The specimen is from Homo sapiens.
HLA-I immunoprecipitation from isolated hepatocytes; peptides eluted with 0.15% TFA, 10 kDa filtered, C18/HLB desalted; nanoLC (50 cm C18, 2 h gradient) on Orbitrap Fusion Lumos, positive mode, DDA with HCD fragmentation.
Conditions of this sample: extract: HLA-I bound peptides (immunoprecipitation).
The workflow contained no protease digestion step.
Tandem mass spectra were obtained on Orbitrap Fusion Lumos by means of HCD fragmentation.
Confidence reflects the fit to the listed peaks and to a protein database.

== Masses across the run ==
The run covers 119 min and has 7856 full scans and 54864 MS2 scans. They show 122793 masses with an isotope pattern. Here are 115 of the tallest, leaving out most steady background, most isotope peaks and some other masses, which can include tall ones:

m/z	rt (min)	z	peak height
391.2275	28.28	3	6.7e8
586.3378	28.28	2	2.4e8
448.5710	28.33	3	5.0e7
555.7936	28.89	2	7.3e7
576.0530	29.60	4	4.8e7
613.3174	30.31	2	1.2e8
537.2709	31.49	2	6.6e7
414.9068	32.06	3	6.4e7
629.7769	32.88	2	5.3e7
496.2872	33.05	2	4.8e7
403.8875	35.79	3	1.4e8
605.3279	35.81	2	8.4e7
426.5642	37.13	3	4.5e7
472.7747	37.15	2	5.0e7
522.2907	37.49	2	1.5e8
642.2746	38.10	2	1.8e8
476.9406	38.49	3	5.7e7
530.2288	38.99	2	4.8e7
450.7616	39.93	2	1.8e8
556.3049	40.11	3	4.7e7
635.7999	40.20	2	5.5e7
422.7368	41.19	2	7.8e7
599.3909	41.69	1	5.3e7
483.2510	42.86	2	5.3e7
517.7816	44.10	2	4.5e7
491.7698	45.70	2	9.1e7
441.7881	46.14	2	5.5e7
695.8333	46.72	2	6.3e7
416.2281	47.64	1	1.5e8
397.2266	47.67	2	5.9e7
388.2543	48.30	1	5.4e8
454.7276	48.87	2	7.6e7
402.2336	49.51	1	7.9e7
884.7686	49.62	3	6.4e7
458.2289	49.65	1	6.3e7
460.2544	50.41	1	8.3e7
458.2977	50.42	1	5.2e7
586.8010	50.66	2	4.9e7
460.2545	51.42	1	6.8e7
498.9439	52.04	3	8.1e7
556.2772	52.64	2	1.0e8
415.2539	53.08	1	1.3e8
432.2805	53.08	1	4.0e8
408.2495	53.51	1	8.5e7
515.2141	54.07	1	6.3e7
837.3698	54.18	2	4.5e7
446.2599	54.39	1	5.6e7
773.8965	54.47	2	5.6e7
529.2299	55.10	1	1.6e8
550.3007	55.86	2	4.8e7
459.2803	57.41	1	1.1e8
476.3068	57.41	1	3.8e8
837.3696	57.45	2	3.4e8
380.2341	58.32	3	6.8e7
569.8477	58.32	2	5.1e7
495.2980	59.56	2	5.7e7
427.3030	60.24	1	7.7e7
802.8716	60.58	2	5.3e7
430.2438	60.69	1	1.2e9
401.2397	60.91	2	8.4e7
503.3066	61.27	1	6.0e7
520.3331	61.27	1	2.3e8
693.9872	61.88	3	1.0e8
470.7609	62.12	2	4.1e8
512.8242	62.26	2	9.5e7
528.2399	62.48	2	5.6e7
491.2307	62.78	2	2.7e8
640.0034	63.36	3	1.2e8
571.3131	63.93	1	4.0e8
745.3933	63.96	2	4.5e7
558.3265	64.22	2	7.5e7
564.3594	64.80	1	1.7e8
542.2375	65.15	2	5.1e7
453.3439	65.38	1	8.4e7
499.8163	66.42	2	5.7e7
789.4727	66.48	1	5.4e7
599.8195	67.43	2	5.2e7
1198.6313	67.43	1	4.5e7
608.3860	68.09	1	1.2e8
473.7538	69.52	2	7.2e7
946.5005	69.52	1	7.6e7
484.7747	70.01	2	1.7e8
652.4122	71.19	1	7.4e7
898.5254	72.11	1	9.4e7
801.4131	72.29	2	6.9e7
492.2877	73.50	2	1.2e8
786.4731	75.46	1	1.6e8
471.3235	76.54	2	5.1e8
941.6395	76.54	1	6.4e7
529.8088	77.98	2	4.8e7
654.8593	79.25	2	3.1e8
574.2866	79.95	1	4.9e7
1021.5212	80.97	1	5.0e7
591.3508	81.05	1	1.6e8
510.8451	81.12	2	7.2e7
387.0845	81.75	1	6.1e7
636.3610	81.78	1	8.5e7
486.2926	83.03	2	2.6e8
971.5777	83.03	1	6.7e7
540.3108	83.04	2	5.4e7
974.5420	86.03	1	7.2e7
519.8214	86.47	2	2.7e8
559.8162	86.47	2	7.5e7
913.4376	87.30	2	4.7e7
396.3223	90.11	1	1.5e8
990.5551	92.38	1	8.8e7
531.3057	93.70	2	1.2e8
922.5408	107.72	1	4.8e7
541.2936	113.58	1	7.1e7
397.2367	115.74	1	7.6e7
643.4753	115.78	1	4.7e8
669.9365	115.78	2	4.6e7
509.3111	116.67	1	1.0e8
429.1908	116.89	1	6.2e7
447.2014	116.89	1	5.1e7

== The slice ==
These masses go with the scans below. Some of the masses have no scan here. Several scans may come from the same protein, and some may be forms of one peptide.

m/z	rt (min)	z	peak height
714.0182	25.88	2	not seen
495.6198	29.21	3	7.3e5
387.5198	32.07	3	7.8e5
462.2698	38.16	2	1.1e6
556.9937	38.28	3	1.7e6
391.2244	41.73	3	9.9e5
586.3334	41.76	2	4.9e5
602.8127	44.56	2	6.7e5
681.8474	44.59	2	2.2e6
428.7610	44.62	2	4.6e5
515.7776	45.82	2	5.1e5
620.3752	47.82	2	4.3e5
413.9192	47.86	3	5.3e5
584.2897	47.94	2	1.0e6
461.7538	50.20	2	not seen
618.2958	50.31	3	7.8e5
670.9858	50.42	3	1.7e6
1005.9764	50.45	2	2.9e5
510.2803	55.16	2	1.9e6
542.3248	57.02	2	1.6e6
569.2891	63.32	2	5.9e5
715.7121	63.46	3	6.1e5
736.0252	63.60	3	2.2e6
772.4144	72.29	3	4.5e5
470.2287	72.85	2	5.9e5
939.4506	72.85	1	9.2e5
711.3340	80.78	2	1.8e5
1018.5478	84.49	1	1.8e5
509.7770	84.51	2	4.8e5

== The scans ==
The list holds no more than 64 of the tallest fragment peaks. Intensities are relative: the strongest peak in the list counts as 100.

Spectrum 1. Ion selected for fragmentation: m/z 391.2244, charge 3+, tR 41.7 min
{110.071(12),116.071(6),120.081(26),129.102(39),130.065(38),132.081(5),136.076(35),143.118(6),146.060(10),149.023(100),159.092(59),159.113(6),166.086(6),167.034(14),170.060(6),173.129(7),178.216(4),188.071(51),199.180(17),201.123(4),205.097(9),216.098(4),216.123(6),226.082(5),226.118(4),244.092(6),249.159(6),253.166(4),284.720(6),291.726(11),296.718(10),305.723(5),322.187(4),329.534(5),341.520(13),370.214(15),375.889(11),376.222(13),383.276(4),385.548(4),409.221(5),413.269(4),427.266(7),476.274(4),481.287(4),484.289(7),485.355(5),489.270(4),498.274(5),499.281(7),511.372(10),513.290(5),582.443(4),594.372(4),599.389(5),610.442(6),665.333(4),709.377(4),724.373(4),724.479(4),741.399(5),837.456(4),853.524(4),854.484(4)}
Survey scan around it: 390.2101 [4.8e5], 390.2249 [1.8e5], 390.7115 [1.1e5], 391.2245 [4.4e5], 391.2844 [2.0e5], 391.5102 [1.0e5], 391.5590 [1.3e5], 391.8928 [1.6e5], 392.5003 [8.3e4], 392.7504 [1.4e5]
Peptide call: LIRKVNENW (0.99)
Protein: Vinexin (SORBS3, O60504)
Peaks accounted for: 159.09 = Imm-W, 199.18 = a2, 205.10 = y1, 296.72 = b5-H2O 2+, 305.72 = b5 2+, 383.28 = b3, 385.55 = p-NH3 3+, 427.27 = b7 2+, 484.29 = b8 2+, 511.37 = b4, 582.44 = a5, 610.44 = b5, 724.48 = b6, 853.52 = b7

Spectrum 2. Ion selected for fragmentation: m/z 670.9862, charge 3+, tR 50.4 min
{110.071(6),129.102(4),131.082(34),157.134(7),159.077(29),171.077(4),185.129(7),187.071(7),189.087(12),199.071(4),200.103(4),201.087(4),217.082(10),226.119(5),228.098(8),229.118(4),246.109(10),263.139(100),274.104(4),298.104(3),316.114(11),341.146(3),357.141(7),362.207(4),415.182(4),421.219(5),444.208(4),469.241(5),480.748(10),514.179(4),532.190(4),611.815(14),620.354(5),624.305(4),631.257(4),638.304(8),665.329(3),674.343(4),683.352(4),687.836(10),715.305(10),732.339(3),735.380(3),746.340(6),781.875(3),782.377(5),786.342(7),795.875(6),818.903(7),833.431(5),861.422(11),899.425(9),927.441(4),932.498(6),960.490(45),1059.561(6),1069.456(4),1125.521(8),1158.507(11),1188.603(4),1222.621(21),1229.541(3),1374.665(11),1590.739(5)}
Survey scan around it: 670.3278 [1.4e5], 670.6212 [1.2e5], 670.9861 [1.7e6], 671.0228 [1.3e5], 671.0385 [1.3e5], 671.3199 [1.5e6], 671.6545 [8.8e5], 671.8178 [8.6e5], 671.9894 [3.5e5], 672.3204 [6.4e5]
Peptide call: SASEGEEVPQDKAPSHVPF (0.90)
Protein: Apoptosis-inducing factor 1, mitochondrial (AIFM1, O95831)
Peaks accounted for: 110.07 = Imm-H, 131.08 = a2, 159.08 = b2, 187.07 = int. EG, 189.09 = int. SE-CO, 199.07 = int. SE-H2O, 217.08 = int. SE, 226.12 = int. PQ, 228.10 = b3-H2O, 229.12 = int. EV, 246.11 = b3, 263.14 = y2, 274.10 = int. SEG, 298.10 = int. EGE-H2O, 316.11 = int. EGE, 341.15 = int. PQD, 357.14 = b4-H2O, 362.21 = y3, 415.18 = int. GEEV, 421.22 = int. PSHV, 469.24 = int. PQDK, 611.82 = y11 2+, 683.35 = y6, 781.88 = y14-NH3 2+, 782.38 = y14-NH3 2+ iso1, 818.90 = y15 2+, 1222.62 = y11
Another precursor seems to contribute: LAGEYDHLPEQA [z=2] - 185.13 = b2, 444.21 = y4, 786.34 = b7, 899.43 = b8, 1125.52 = b10, 1158.51 = y10, 1229.54 = y11

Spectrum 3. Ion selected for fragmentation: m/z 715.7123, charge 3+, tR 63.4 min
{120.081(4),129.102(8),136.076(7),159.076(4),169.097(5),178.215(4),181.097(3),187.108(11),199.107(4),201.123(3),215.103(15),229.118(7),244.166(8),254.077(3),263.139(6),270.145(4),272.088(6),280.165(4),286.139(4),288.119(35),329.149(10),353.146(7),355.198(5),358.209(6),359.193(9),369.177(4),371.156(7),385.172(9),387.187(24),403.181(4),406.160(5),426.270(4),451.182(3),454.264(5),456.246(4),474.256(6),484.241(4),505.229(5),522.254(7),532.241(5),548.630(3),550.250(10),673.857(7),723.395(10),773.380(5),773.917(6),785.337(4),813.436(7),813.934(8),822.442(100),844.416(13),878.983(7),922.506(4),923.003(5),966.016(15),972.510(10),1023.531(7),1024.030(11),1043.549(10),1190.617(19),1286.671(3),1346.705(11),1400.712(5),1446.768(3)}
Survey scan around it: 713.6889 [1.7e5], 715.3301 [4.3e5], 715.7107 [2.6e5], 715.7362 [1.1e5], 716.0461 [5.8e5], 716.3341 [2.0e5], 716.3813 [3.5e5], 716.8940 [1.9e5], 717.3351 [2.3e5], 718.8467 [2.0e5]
Peptide call: VDSSLPTVGVFAKATAQDNPK (0.99)
Protein: Apoptosis-inducing factor 1, mitochondrial (AIFM1, O95831)
Peaks accounted for: 120.08 = Imm-F, 129.10 = y1-H2O, 181.10 = int. PT-H2O, 187.11 = a2, 199.11 = int. PT, 201.12 = int. SL, 215.10 = b2, 244.17 = y2, 355.20 = int. PTVG, 358.21 = y3, 371.16 = b4-H2O, 403.18 = int. DSSL, 454.26 = int. PTVGV, 484.24 = b5-H2O, 673.86 = y13 2+, 723.40 = y14 2+, 773.38 = y7, 773.92 = y15 2+, 813.44 = y16-H2O 2+, 813.93 = y16-NH3 2+, 822.44 = y16 2+, 844.42 = y8, 878.98 = y17 2+, 922.51 = y18 2+, 923.00 = y18 2+ iso1, 966.02 = y19 2+, 972.51 = y9, 1023.53 = y20 2+, 1024.03 = y20 2+ iso1, 1043.55 = y10, 1190.62 = y11, 1346.71 = y13

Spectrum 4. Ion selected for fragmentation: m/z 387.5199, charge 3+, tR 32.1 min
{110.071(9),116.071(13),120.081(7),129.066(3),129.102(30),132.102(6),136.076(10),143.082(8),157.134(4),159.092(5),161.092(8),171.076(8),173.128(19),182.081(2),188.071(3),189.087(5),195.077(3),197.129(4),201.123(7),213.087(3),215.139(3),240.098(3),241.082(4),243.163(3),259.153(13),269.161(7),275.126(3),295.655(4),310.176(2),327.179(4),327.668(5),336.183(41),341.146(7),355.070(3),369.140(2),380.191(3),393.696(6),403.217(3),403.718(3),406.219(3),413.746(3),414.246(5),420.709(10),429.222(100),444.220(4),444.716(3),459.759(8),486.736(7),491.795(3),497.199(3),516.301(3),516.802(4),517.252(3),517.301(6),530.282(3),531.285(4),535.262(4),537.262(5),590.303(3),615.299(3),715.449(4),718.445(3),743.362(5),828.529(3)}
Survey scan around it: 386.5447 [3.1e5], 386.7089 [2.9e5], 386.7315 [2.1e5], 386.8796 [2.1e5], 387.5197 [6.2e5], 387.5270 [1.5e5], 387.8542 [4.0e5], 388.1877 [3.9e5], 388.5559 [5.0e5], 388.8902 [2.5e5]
Peptide call: STDPQDRRW (0.99)
Protein: Tensin-2 (TNS2, Q63HR2)
Peaks accounted for: 159.09 = Imm-W, 161.09 = a2, 171.08 = b2-H2O, 189.09 = b2, 259.15 = y3 2+, 341.15 = int. DPQ, 420.71 = y6-NH3 2+, 429.22 = y6 2+, 486.74 = y7 2+, 517.30 = y3, 537.26 = y8 2+, 615.30 = y4-NH3, 743.36 = y5-NH3

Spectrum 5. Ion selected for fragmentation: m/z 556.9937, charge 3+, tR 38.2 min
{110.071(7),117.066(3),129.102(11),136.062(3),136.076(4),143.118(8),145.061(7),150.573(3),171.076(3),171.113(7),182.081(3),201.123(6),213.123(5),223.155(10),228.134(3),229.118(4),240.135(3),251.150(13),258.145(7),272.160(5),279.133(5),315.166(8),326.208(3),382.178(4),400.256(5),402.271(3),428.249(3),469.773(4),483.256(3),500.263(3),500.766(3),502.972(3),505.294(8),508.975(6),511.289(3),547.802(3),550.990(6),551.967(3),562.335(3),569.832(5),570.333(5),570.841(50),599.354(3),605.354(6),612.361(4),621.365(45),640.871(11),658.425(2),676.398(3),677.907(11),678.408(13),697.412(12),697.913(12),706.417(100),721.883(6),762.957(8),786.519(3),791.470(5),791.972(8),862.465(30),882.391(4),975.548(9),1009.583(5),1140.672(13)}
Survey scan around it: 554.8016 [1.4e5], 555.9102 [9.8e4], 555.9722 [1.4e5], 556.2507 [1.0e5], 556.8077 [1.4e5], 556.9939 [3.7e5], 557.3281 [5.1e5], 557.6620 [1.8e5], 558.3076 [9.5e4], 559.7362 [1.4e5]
Peptide call: SGLGLTPEQKQKKAAL (0.99)
Protein: Apoptosis-inducing factor 1, mitochondrial (AIFM1, O95831)
Peaks accounted for: 117.07 = a2, 143.12 = int. GL-CO, 145.06 = b2, 171.11 = int. GL, 228.13 = int. GLG, 240.14 = b3-H2O, 258.15 = b3, 272.16 = int. GLT, 315.17 = b4, 400.26 = a5, 402.27 = y4, 428.25 = b5, 483.26 = int. PEQK, 508.98 = y14 3+, 511.29 = b6-H2O, 550.99 = p-H2O 3+, 570.84 = y10 2+, 612.36 = y11-H2O 2+, 621.37 = y11 2+, 658.43 = y6, 677.91 = y12 2+, 678.41 = y12 2+ iso1, 697.41 = y13-H2O 2+, 697.91 = y13-H2O 2+ iso1, 706.42 = y13 2+, 762.96 = y14 2+, 786.52 = y7, 791.47 = y15 2+, 791.97 = y15 2+ iso1, 1140.67 = y10

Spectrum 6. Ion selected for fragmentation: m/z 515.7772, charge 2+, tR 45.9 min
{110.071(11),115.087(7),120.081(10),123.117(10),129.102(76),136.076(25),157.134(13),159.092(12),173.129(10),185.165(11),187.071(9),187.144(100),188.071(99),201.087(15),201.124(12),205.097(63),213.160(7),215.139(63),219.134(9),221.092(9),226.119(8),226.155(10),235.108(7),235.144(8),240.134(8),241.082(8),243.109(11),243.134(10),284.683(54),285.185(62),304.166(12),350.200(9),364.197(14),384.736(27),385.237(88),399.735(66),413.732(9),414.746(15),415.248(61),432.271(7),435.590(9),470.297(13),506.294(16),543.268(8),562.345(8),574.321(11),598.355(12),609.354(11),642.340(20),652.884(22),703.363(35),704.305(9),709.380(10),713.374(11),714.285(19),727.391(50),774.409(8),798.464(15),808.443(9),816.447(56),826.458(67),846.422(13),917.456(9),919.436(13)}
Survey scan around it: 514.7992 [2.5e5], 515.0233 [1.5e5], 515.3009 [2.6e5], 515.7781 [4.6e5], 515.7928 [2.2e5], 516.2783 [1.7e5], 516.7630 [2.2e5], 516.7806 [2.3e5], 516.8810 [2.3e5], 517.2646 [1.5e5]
Peptide call: LAKHGGYVW (0.98)
Protein: Endothelial PAS domain-containing protein 1 (EPAS1, Q99814)
Peaks accounted for: 110.07 = Imm-H, 136.08 = Imm-Y, 157.13 = a2, 159.09 = Imm-W, 205.10 = y1, 304.17 = y2, 364.20 = b7 2+, 413.73 = b8 2+, 432.27 = b4-H2O, 709.38 = b7-H2O, 727.39 = b7, 798.46 = a8, 808.44 = b8-H2O, 826.46 = b8, 846.42 = y7, 917.46 = y8

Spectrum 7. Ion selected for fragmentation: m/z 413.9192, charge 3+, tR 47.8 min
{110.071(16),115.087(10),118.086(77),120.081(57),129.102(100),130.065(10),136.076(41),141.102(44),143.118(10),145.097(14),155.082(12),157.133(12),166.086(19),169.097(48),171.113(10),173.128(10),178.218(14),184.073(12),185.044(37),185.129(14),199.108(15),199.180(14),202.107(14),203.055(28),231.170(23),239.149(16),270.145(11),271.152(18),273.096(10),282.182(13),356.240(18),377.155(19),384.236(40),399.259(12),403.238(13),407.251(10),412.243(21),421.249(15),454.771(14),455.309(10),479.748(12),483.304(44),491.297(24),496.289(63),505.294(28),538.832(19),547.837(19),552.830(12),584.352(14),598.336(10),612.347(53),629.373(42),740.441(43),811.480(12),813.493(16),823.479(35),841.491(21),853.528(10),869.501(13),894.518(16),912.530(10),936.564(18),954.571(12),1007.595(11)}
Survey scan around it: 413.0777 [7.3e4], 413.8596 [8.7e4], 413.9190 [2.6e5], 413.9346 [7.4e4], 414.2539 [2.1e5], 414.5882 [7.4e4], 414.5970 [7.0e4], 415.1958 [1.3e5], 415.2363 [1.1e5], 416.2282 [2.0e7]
Peptide call: RNLVEKTPALV (0.99)
Protein: ATP synthase F(0) complex subunit g, mitochondrial (ATP5MG, O75964) (or a close relative)
Peaks accounted for: 118.09 = y1, 231.17 = y2, 270.15 = int. TPA, 271.15 = b2, 282.18 = int. PAL, 356.24 = a3, 384.24 = b3, 399.26 = y4, 412.24 = b7-H2O 2+, 421.25 = b7 2+, 455.31 = a4, 483.30 = b4, 496.29 = b9-H2O 2+, 505.29 = b9 2+, 552.83 = b10-H2O 2+, 584.35 = a5, 612.35 = b5, 740.44 = b6, 813.49 = a7, 823.48 = b7-H2O, 841.49 = b7

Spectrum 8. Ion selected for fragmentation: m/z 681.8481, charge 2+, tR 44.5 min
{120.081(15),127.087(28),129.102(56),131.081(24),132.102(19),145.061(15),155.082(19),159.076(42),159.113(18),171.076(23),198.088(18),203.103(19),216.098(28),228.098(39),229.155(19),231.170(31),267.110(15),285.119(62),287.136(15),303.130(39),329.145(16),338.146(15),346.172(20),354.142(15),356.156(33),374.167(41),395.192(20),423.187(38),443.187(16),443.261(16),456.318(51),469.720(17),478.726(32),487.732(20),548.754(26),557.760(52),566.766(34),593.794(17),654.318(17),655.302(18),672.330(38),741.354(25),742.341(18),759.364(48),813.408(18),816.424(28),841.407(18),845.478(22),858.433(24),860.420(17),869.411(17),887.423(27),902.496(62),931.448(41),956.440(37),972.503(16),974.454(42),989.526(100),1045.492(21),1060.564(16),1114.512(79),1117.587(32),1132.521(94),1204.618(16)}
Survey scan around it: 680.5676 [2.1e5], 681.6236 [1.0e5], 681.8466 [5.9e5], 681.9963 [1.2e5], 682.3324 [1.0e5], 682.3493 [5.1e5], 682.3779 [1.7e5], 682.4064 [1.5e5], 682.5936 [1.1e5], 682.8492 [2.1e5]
Peptide call: ASSGASGGKIDNSVL (0.99)
Protein: Apoptosis-inducing factor 1, mitochondrial (AIFM1, O95831)
Peaks accounted for: 131.08 = a2, 132.10 = y1, 145.06 = int. SG, 159.08 = b2, 198.09 = int. SGA-H2O, 216.10 = int. SGA, 228.10 = b3-H2O, 231.17 = y2, 285.12 = b4-H2O, 303.13 = b4, 346.17 = a5, 356.16 = b5-H2O, 374.17 = b5, 443.19 = b6-H2O, 557.76 = b13-H2O 2+, 566.77 = b13 2+, 816.42 = b10, 845.48 = y8, 902.50 = y9, 931.45 = b11, 972.50 = y10-NH3, 989.53 = y10, 1045.49 = b12, 1060.56 = y11, 1114.51 = b13-H2O, 1117.59 = y12, 1132.52 = b13, 1204.62 = y13

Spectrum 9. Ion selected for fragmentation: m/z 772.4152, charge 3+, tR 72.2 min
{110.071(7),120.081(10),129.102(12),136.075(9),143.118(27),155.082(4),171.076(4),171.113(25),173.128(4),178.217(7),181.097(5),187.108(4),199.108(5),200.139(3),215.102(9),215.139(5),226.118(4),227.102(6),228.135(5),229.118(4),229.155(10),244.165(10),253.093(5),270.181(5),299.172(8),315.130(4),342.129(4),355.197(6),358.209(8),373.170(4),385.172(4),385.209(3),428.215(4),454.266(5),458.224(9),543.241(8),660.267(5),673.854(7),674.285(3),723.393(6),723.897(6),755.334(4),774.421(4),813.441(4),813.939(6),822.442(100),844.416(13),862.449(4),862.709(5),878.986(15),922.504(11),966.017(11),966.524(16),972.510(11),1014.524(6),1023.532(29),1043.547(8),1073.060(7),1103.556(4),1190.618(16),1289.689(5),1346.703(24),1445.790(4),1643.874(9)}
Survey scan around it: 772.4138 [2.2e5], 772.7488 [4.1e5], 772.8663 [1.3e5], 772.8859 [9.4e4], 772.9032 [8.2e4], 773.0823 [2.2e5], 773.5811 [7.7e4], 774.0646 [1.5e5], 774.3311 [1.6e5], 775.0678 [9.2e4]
Against scan 3, the neutral mass is about 170.11 Da heavier. The peaks in common include scan 3's y11, y13, y13 2+, y14 2+, y17 2+, y18 2+, y19 2+ and y20 2+. Shifted by that mass: that scan's b2 to 385.21 (b4 here).
Peptide call: GLVDSSLPTVGVFAKATAQDNPK (0.99)
Protein: Apoptosis-inducing factor 1, mitochondrial (AIFM1, O95831)
Peaks accounted for: 120.08 = Imm-F, 129.10 = y1-H2O, 143.12 = a2, 171.11 = b2, 181.10 = int. PT-H2O, 187.11 = int. VD-CO, 199.11 = int. PT, 200.14 = int. AK, 215.10 = int. VD, 244.17 = y2, 270.18 = b3, 315.13 = int. AQD, 355.20 = int. PTVG, 358.21 = y3, 385.21 = b4, 454.27 = int. PTVGV, 673.85 = y13 2+, 723.39 = y14 2+, 723.90 = y14 2+ iso1, 813.44 = b17-H2O 2+, 813.94 = b17-NH3 2+, 822.44 = b17 2+, 844.42 = y8, 878.99 = y17 2+, 922.50 = y18 2+, 966.02 = y19 2+, 966.52 = y19 2+ iso1, 972.51 = y9, 1014.52 = y20-H2O 2+, 1023.53 = y20 2+, 1043.55 = y10, 1073.06 = y21 2+, 1190.62 = y11, 1289.69 = y12, 1346.70 = y13, 1445.79 = y14

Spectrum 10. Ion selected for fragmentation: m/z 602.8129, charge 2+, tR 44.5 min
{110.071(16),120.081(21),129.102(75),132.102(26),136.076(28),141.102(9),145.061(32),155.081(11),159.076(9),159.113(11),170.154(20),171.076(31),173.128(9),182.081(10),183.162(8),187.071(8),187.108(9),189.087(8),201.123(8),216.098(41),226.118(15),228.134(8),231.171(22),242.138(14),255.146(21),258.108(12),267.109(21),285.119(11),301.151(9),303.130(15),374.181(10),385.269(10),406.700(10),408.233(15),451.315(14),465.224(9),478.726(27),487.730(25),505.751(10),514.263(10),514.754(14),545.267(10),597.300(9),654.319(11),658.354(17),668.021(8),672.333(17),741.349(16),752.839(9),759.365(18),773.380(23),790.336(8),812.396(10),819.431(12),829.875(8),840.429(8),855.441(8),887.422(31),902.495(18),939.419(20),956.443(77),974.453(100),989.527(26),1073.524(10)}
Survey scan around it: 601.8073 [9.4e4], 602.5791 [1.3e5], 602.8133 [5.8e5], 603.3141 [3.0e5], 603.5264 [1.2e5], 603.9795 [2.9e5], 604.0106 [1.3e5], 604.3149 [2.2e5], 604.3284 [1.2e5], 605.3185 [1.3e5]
Relative to scan 8, the neutral mass is about 158.07 Da lighter. Shared peaks include scan 8's y1, y2, y9 and y10. Moved by the same mass: that scan's b4 to 145.06 (b2 here), b5 to 216.10 (b3 here), b10 to 658.35 (b8 here), b11 to 773.38 (b9 here), b12 to 887.42 (b10 here).
Peptide call: SGASGGKIDNSVL (0.99)
Protein: Apoptosis-inducing factor 1, mitochondrial (AIFM1, O95831)
Peaks accounted for: 132.10 = y1, 145.06 = b2, 159.08 = int. AS, 159.11 = int. SV-CO, 187.11 = int. SV, 216.10 = b3, 231.17 = y2, 285.12 = b4-H2O, 301.15 = int. NSV, 303.13 = b4, 478.73 = b11-H2O 2+, 487.73 = b11 2+, 545.27 = b7, 658.35 = b8, 773.38 = b9, 887.42 = b10, 902.50 = y9, 956.44 = b11-H2O, 974.45 = b11, 989.53 = y10, 1073.52 = b12

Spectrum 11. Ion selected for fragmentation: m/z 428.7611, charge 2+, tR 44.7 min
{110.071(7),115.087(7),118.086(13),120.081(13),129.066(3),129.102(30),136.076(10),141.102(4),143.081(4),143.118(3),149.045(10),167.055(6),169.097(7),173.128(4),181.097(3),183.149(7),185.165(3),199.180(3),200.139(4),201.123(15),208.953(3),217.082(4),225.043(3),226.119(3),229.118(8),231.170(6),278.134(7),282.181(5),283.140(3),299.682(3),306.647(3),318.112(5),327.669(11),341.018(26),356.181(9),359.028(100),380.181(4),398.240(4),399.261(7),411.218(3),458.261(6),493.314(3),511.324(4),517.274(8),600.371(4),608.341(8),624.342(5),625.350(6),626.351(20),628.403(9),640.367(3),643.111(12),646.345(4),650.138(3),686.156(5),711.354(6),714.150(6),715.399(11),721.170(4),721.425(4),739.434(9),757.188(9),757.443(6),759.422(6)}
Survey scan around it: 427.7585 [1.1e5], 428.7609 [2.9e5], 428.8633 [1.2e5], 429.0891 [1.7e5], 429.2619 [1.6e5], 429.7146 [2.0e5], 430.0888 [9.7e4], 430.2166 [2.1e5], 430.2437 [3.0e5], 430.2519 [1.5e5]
Relative to scan 7, this peptide measures about 383.23 Da lighter. Shared peaks include scan 7's y1, y2 and y4. Moved by the same mass: scan 7's b5 to 229.12 (b2 here), b7 to 458.26 (b4 here).
Peptide call: VEKTPALV (0.99)
Protein: ATP synthase F(0) complex subunit g, mitochondrial (ATP5MG, O75964) (or a close relative)
Peaks accounted for: 118.09 = y1, 201.12 = a2, 229.12 = b2, 231.17 = y2, 282.18 = int. PAL, 398.24 = int. KTPA, 399.26 = y4, 458.26 = b4, 608.34 = b6-H2O, 626.35 = b6, 628.40 = y6, 721.43 = b7-H2O, 739.43 = b7, 757.44 = y7

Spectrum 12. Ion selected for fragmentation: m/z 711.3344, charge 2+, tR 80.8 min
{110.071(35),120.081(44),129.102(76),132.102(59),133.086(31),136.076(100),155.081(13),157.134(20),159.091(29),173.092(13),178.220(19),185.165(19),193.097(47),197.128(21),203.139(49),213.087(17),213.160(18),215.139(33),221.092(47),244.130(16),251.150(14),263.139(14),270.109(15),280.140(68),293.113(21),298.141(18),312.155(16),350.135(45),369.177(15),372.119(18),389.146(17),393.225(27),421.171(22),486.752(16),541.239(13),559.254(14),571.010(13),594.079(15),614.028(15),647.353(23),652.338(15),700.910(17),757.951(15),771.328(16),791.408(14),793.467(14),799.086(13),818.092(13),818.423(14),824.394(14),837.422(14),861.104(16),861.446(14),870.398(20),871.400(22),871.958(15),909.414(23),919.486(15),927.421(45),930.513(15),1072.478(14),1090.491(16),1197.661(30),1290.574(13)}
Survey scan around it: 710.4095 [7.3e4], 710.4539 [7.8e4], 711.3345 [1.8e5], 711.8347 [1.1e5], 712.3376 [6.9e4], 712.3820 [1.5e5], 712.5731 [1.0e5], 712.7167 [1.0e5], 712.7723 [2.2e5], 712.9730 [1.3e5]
Peptide call: WSDLGPDVGYEAI (0.99)
Protein: Apoptosis-inducing factor 1, mitochondrial (AIFM1, O95831)
Peaks accounted for: 132.10 = y1, 136.08 = Imm-Y, 159.09 = Imm-W, 203.14 = y2, 270.11 = int. GPD, 312.16 = int. PDV, 350.14 = int. GYE, 369.18 = int. GPDV, 389.15 = b3, 421.17 = int. GYEA, 541.24 = b5-H2O, 559.25 = b5, 771.33 = b7, 870.40 = b8, 871.40 = b8 iso1, 909.41 = b9-H2O, 927.42 = b9, 1072.48 = b10-H2O, 1090.49 = b10, 1290.57 = b12

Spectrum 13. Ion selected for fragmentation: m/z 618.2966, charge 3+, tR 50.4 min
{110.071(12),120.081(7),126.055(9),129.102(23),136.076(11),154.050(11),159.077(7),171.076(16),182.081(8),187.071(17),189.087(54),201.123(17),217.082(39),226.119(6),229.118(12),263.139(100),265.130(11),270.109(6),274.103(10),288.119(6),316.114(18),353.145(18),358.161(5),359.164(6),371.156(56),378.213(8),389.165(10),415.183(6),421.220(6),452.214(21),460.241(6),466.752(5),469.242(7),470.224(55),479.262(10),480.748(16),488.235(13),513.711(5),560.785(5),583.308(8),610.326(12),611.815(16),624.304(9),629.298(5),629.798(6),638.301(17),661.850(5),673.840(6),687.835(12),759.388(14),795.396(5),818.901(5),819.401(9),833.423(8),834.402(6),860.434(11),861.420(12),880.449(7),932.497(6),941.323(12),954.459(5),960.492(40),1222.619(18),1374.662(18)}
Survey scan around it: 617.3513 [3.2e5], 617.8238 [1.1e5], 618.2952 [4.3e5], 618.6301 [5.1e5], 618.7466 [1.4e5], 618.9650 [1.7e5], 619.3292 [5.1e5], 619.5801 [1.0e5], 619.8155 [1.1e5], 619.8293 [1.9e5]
Compared with scan 2, this peptide measures about 158.07 Da lighter. The peaks in common include that scan's y2, y11, y11 2+ and y15 2+.
Peptide call: SEGEEVPQDKAPSHVPF (0.90)
Protein: Apoptosis-inducing factor 1, mitochondrial (AIFM1, O95831)
Peaks accounted for: 110.07 = Imm-H, 120.08 = Imm-F, 189.09 = a2, 217.08 = b2, 263.14 = y2, 274.10 = b3, 316.11 = int. EGE, 358.16 = int. EEV, 415.18 = int. GEEV, 421.22 = int. PSHV, 469.24 = int. PQDK, 611.82 = y11 2+, 818.90 = y15 2+, 819.40 = y15 2+ iso1, 1222.62 = y11

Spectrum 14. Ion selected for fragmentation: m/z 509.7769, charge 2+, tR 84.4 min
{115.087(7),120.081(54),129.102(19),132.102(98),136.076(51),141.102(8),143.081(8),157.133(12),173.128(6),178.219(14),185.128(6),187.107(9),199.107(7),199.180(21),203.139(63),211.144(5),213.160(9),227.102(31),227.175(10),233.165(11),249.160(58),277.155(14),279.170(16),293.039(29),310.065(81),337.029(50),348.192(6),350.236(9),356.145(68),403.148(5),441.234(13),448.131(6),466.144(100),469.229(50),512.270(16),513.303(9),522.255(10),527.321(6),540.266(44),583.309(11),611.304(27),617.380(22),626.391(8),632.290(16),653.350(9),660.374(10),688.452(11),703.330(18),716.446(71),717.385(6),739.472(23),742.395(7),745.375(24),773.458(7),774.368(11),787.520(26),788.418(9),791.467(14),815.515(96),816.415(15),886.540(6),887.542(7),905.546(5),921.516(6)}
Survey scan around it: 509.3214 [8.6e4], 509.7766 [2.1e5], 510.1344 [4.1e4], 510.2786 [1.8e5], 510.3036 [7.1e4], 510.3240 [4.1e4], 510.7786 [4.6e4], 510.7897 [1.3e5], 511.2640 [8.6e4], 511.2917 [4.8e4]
Peptide call: YLPEELAAL (0.90)
Protein: Protein flightless-1 homolog (FLII, Q13045)
Peaks accounted for: 132.10 = y1, 136.08 = Imm-Y, 185.13 = y2-H2O, 203.14 = y2, 249.16 = a2, 277.16 = b2, 356.15 = int. PEE, 469.23 = int. LPEE, 540.27 = int. PEELA, 611.30 = int. PEELAA, 632.29 = b5, 717.39 = a6, 742.40 = y7, 745.38 = b6, 788.42 = a7, 816.42 = b7

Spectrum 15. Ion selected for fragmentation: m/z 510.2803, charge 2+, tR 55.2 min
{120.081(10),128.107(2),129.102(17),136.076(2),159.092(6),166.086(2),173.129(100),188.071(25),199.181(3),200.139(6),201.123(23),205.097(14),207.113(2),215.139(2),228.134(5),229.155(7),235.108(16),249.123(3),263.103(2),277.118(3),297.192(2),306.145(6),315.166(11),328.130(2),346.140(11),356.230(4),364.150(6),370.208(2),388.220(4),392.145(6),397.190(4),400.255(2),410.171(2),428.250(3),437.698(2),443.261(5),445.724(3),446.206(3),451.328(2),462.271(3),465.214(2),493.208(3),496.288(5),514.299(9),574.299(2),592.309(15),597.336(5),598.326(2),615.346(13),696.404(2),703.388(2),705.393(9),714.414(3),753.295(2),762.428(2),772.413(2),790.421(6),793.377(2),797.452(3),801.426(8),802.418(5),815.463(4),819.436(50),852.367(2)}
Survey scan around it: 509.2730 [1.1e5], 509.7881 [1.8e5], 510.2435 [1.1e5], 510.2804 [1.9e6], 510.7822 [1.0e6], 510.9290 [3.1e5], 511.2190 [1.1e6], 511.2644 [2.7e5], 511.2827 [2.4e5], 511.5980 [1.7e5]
Peptide call: TVNLKSATW (0.99)
Protein: Endothelial PAS domain-containing protein 1 (EPAS1, Q99814)
Peaks accounted for: 159.09 = Imm-W, 173.13 = a2, 200.14 = int. NL-CO, 201.12 = b2, 205.10 = y1, 228.13 = int. NL, 306.15 = y2, 315.17 = b3, 356.23 = int. NLK, 388.22 = int. KSAT, 400.26 = a4, 428.25 = b4, 443.26 = int. NLKS, 446.21 = y4-H2O, 574.30 = y5-H2O, 592.31 = y5, 696.40 = b7-H2O, 705.39 = y6, 714.41 = b7, 797.45 = b8-H2O, 801.43 = y7-H2O, 815.46 = b8, 819.44 = y7

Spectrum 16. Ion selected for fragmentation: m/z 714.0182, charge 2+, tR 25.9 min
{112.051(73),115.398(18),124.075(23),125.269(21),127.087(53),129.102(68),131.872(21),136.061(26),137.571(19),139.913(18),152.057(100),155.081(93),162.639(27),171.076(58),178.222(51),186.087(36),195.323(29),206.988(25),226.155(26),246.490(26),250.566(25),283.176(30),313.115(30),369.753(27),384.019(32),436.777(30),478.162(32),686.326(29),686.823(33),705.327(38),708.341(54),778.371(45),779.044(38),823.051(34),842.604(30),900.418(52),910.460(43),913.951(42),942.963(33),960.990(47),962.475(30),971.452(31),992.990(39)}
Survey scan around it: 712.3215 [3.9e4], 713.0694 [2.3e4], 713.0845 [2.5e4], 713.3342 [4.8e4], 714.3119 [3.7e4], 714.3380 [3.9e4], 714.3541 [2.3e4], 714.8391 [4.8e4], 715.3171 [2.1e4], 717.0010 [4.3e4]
Peptide call: no reliable match

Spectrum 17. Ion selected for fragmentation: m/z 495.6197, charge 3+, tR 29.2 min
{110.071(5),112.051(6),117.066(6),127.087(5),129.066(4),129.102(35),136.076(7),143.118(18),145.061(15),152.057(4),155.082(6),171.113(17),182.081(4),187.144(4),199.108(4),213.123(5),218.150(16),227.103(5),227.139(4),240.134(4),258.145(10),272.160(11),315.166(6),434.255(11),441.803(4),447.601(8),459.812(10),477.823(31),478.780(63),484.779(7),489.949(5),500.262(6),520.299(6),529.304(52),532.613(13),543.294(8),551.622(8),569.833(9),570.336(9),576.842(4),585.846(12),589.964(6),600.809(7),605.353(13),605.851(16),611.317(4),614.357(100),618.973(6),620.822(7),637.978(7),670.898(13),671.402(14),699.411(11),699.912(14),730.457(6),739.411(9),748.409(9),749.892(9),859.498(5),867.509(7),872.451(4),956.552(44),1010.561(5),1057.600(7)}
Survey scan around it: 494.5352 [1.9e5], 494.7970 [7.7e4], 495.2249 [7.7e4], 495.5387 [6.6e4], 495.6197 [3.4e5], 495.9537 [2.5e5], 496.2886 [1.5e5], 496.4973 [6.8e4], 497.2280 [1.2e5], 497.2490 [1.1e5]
Against scan 5, the neutral mass is about 184.12 Da lighter. Shared peaks include that scan's b2, b3 and b4. Moved by the same mass, divided by the ion's charge: that scan's y4 to 218.15 (y2 here), y10 to 956.55 (y8 here), y10 2+ to 478.78 (y8 2+ here), y12 2+ to 585.85 (y10 2+ here), y13 2+ to 614.36 (y11 2+ here).
Peptide call: SGLGLTPEQKQKKA (0.99)
Protein: Apoptosis-inducing factor 1, mitochondrial (AIFM1, O95831)
Peaks accounted for: 117.07 = a2, 143.12 = int. GL-CO, 145.06 = b2, 171.11 = int. GL, 199.11 = int. TP, 218.15 = y2, 227.10 = int. PE, 240.13 = b3-H2O, 258.15 = b3, 272.16 = int. GLT, 315.17 = b4, 447.60 = y12 3+, 478.78 = y8 2+, 489.95 = p-NH3 3+, 520.30 = y9-H2O 2+, 529.30 = b6, 576.84 = y10-H2O 2+, 585.85 = y10 2+, 605.35 = y11-H2O 2+, 605.85 = y11-H2O 2+ iso1, 611.32 = int. PEQKQ, 614.36 = y11 2+, 670.90 = y12 2+, 671.40 = y12 2+ iso1, 699.41 = y13 2+, 699.91 = y13 2+ iso1, 730.46 = y6, 739.41 = int. PEQKQK, 859.50 = y7, 956.55 = y8, 1057.60 = y9

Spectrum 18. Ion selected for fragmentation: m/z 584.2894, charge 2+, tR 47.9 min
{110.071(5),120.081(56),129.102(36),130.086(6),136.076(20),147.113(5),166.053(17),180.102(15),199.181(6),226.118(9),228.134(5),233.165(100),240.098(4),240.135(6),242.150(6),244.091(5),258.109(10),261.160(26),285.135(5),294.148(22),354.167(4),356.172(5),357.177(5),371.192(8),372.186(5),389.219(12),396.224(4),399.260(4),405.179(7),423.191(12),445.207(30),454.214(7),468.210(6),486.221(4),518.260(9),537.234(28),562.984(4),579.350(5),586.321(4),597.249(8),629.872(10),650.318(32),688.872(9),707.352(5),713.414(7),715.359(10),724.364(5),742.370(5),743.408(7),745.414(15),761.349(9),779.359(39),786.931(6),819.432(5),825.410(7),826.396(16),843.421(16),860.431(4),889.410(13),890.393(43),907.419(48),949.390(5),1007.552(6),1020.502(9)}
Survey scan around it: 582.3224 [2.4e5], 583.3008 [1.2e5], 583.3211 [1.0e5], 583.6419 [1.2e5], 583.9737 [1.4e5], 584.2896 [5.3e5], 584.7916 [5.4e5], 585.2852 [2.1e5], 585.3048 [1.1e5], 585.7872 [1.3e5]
Peptide call: FLQELNEKM[Oxidation] (0.99)
Protein: Interferon-induced protein with tetratricopeptide repeats 2 (IFIT2, P09913)
Peaks accounted for: 120.08 = Imm-F, 166.05 = y1, 228.13 = int. LN, 233.17 = a2, 240.10 = int. QE-H2O, 242.15 = int. LQ, 244.09 = int. NE, 258.11 = int. QE, 261.16 = b2, 294.15 = y2, 357.18 = int. ELN, 371.19 = int. LQE, 372.19 = int. NEK, 389.22 = b3, 405.18 = y3-H2O, 423.19 = y3, 445.21 = y7-H2O 2+, 454.21 = y7 2+, 486.22 = int. ELNE, 518.26 = b4, 537.23 = y4, 586.32 = y5-CH4SO, 650.32 = y5, 715.36 = y6-CH4SO, 761.35 = y6-H2O, 779.36 = y6, 843.42 = y7-CH4SO, 889.41 = y7-H2O, 890.39 = y7-NH3, 907.42 = y7, 1020.50 = y8

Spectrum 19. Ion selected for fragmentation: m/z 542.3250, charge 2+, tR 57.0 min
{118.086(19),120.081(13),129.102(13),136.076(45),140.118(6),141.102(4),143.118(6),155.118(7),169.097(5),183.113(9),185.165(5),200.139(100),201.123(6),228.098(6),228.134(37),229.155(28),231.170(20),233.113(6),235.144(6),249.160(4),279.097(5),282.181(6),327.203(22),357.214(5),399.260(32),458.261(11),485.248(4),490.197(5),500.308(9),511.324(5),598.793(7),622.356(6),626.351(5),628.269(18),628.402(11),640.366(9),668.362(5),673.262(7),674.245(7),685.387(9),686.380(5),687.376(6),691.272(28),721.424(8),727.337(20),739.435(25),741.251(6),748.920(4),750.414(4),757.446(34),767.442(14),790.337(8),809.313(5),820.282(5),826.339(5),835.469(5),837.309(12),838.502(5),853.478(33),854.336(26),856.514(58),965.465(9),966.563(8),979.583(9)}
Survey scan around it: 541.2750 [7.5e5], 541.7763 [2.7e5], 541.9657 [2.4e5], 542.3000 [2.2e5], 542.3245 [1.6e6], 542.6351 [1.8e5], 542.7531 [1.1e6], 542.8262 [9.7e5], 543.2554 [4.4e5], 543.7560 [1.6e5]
Against scan 7, the neutral mass is about 156.10 Da lighter. The peaks in common include scan 7's y1, y2 and y4. Moved by the same mass: scan 7's b3 to 228.13 (b2 here), b4 to 327.20 (b3 here), b7 to 685.39 (b6 here).
Peptide call: NLVEKTPALV (0.99)
Protein: ATP synthase F(0) complex subunit g, mitochondrial (ATP5MG, O75964) (or a close relative)
Peaks accounted for: 118.09 = y1, 141.10 = int. PA-CO, 169.10 = int. PA, 200.14 = a2, 228.13 = b2, 231.17 = y2, 282.18 = int. PAL, 327.20 = b3, 357.21 = int. VEK, 399.26 = y4, 458.26 = int. VEKT, 500.31 = y5, 628.40 = y6, 668.36 = b6-NH3, 685.39 = b6, 739.44 = y7-H2O, 757.45 = y7, 835.47 = b8-H2O, 838.50 = y8-H2O, 853.48 = b8, 856.51 = y8, 966.56 = b9

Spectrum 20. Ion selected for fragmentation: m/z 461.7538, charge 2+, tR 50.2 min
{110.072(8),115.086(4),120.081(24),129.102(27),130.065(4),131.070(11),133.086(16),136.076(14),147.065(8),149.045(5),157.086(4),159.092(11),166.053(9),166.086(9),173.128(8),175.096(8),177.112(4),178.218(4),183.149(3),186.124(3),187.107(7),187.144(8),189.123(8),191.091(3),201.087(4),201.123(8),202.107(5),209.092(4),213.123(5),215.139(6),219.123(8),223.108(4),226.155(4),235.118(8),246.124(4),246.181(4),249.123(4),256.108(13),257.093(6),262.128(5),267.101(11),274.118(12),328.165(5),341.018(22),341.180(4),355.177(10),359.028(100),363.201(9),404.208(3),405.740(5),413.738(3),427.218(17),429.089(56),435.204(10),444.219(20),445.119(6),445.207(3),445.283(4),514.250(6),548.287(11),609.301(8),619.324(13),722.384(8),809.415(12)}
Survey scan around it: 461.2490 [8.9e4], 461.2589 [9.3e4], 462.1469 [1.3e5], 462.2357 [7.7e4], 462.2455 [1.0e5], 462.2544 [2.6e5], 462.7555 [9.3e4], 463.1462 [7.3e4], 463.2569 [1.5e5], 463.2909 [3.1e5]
Peptide call: LSLKNGSGF (0.85)
Protein: Endothelial PAS domain-containing protein 1 (EPAS1, Q99814)
Peaks accounted for: 120.08 = Imm-F, 166.09 = y1, 173.13 = a2, 201.12 = b2, 223.11 = y2, 609.30 = y6, 722.38 = y7, 809.42 = y8

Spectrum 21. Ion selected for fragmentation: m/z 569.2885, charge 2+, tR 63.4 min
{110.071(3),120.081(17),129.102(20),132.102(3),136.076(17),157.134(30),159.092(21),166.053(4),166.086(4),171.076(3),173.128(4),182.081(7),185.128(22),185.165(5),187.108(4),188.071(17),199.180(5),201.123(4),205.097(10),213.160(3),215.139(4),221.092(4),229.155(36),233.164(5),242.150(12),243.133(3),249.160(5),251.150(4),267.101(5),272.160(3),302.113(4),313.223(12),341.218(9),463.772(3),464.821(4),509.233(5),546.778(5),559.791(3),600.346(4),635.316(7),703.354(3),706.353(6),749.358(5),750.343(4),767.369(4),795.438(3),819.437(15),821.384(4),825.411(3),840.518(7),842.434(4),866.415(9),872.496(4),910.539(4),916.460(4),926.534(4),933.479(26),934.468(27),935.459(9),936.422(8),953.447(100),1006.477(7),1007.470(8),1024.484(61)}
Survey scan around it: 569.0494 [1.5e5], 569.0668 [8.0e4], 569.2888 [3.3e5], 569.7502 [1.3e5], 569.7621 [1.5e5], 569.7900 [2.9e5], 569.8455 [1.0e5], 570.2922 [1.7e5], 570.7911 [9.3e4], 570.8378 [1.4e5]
Peptide call: IASYRLDNW (0.99)
Protein: Interferon-induced protein with tetratricopeptide repeats 2 (IFIT2, P09913)
Peaks accounted for: 136.08 = Imm-Y, 157.13 = a2, 159.09 = Imm-W, 185.13 = b2, 205.10 = y1, 272.16 = b3, 302.11 = y2-NH3, 703.35 = y5, 819.44 = b7, 866.42 = y6, 916.46 = b8-NH3, 933.48 = b8, 936.42 = y7-NH3, 953.45 = y7, 1006.48 = y8-H2O, 1024.48 = y8

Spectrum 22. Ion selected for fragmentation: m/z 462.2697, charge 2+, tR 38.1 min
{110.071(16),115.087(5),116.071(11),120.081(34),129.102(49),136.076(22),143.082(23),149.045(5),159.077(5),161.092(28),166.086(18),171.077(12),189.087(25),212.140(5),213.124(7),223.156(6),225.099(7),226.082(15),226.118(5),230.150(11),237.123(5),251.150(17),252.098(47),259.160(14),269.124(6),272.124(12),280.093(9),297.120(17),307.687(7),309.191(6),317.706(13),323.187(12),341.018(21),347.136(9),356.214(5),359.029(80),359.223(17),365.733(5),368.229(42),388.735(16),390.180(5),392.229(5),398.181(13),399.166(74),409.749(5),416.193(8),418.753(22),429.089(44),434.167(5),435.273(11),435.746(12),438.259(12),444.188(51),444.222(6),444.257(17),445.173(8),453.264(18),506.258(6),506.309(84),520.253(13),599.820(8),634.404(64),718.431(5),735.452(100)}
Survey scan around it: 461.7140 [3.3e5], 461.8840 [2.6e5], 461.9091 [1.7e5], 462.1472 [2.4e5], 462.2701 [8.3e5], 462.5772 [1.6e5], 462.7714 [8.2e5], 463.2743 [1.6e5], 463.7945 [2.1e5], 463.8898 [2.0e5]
Peptide call: STTKARLF (0.99)
Protein: Protein flightless-1 homolog (FLII, Q13045)
Peaks accounted for: 120.08 = Imm-F, 161.09 = a2, 166.09 = y1, 171.08 = b2-H2O, 189.09 = b2, 212.14 = int. TK-H2O, 230.15 = int. TK, 272.12 = b3-H2O, 309.19 = y5-NH3 2+, 317.71 = y5 2+, 323.19 = b6 2+, 359.22 = y6-H2O 2+, 368.23 = y6 2+, 409.75 = y7-H2O 2+, 418.75 = y7 2+, 435.27 = y3, 453.26 = p-H2O 2+, 506.31 = y4, 634.40 = y5, 718.43 = y6-NH3, 735.45 = y6

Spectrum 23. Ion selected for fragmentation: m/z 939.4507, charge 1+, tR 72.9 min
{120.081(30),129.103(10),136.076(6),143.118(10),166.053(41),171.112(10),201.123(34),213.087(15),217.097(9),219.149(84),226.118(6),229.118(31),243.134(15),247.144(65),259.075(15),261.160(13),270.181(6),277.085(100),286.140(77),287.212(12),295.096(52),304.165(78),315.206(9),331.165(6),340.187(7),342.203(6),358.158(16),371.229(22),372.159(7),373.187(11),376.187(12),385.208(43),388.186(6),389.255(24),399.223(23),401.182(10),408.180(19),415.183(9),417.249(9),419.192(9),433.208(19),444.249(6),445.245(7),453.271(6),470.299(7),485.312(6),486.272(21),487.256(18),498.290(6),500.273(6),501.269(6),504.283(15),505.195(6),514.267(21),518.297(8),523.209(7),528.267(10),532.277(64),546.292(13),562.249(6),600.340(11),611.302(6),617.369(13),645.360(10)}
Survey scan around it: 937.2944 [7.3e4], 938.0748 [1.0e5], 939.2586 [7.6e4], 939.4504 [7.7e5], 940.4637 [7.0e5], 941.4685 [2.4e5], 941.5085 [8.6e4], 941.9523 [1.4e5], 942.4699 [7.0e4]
Peptide call: FVGLDIEM[Oxidation] (0.99)
Protein: Aspartate--tRNA ligase, cytoplasmic (DARS1, P14868)
Peaks accounted for: 120.08 = Imm-F, 166.05 = y1, 219.15 = a2, 247.14 = b2, 270.18 = int. VGL, 277.09 = y2-H2O, 286.14 = int. GLD, 295.10 = y2, 304.17 = b3, 342.20 = int. LDI, 358.16 = int. DIE, 385.21 = int. VGLD, 389.26 = a4, 399.22 = int. GLDI, 408.18 = y3, 417.25 = b4, 504.28 = a5, 505.20 = y4-H2O, 514.27 = b5-H2O, 523.21 = y4, 532.28 = b5, 617.37 = a6, 645.36 = b6

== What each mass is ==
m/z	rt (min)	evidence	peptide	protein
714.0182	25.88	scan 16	unknown	-
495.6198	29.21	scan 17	SGLGLTPEQKQKKA	AIFM1
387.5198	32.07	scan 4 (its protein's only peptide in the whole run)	STDPQDRRW	TNS2 (rests on one peptide)
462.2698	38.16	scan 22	STTKARLF	FLII
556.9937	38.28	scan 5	SGLGLTPEQKQKKAAL	AIFM1
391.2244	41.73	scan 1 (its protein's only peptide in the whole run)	LIRKVNENW	SORBS3 (rests on one peptide)
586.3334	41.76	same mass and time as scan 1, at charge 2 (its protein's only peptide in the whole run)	LIRKVNENW	SORBS3 (rests on one peptide)
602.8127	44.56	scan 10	SGASGGKIDNSVL	AIFM1
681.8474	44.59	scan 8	ASSGASGGKIDNSVL	AIFM1
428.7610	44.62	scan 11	VEKTPALV	ATP5MG (or a close relative)
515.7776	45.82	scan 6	LAKHGGYVW	EPAS1
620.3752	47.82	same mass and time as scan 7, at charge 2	RNLVEKTPALV	ATP5MG (or a close relative)
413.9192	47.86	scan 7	RNLVEKTPALV	ATP5MG (or a close relative)
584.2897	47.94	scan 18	FLQELNEKM[Oxidation]	IFIT2
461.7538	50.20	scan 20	LSLKNGSGF	EPAS1
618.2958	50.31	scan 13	SEGEEVPQDKAPSHVPF	AIFM1
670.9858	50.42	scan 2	SASEGEEVPQDKAPSHVPF	AIFM1
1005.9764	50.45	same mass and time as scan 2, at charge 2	SASEGEEVPQDKAPSHVPF	AIFM1
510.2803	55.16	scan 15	TVNLKSATW	EPAS1
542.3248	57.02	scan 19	NLVEKTPALV	ATP5MG (or a close relative)
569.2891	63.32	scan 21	IASYRLDNW	IFIT2
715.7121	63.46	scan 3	VDSSLPTVGVFAKATAQDNPK	AIFM1
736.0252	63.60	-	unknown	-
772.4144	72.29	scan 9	GLVDSSLPTVGVFAKATAQDNPK	AIFM1
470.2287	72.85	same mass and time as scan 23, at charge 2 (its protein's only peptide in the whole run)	FVGLDIEM[Oxidation]	DARS1 (rests on one peptide)
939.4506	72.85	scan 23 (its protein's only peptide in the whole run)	FVGLDIEM[Oxidation]	DARS1 (rests on one peptide)
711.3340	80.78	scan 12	WSDLGPDVGYEAI	AIFM1
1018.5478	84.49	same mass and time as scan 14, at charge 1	YLPEELAAL	FLII
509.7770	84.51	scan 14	YLPEELAAL	FLII

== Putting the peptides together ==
- Scans 2, 3, 5, 8, 9, 10, 12, 13 and 17: 9 peptides of Apoptosis-inducing factor 1, mitochondrial (AIFM1, O95831). These scans cover residues 55-69, 100-134 and 483-518 of its 613 residues.
- Scans 6, 15 and 20: 3 peptides of Endothelial PAS domain-containing protein 1 (EPAS1, Q99814). These scans cover residues 147-155, 182-190 and 310-318 of its 870 residues.
- Scans 7, 11 and 19: 3 peptides of ATP synthase F(0) complex subunit g, mitochondrial (ATP5MG, O75964). These scans cover residues 6-16 of its 103 residues. Each could also come from a close relative.
- Scans 14 and 22: 2 peptides of Protein flightless-1 homolog (FLII, Q13045). These scans cover residues 47-55 and 668-675 of its 1269 residues.
- Scans 18 and 21: 2 peptides of Interferon-induced protein with tetratricopeptide repeats 2 (IFIT2, P09913). These scans cover residues 180-188 and 438-446 of its 472 residues.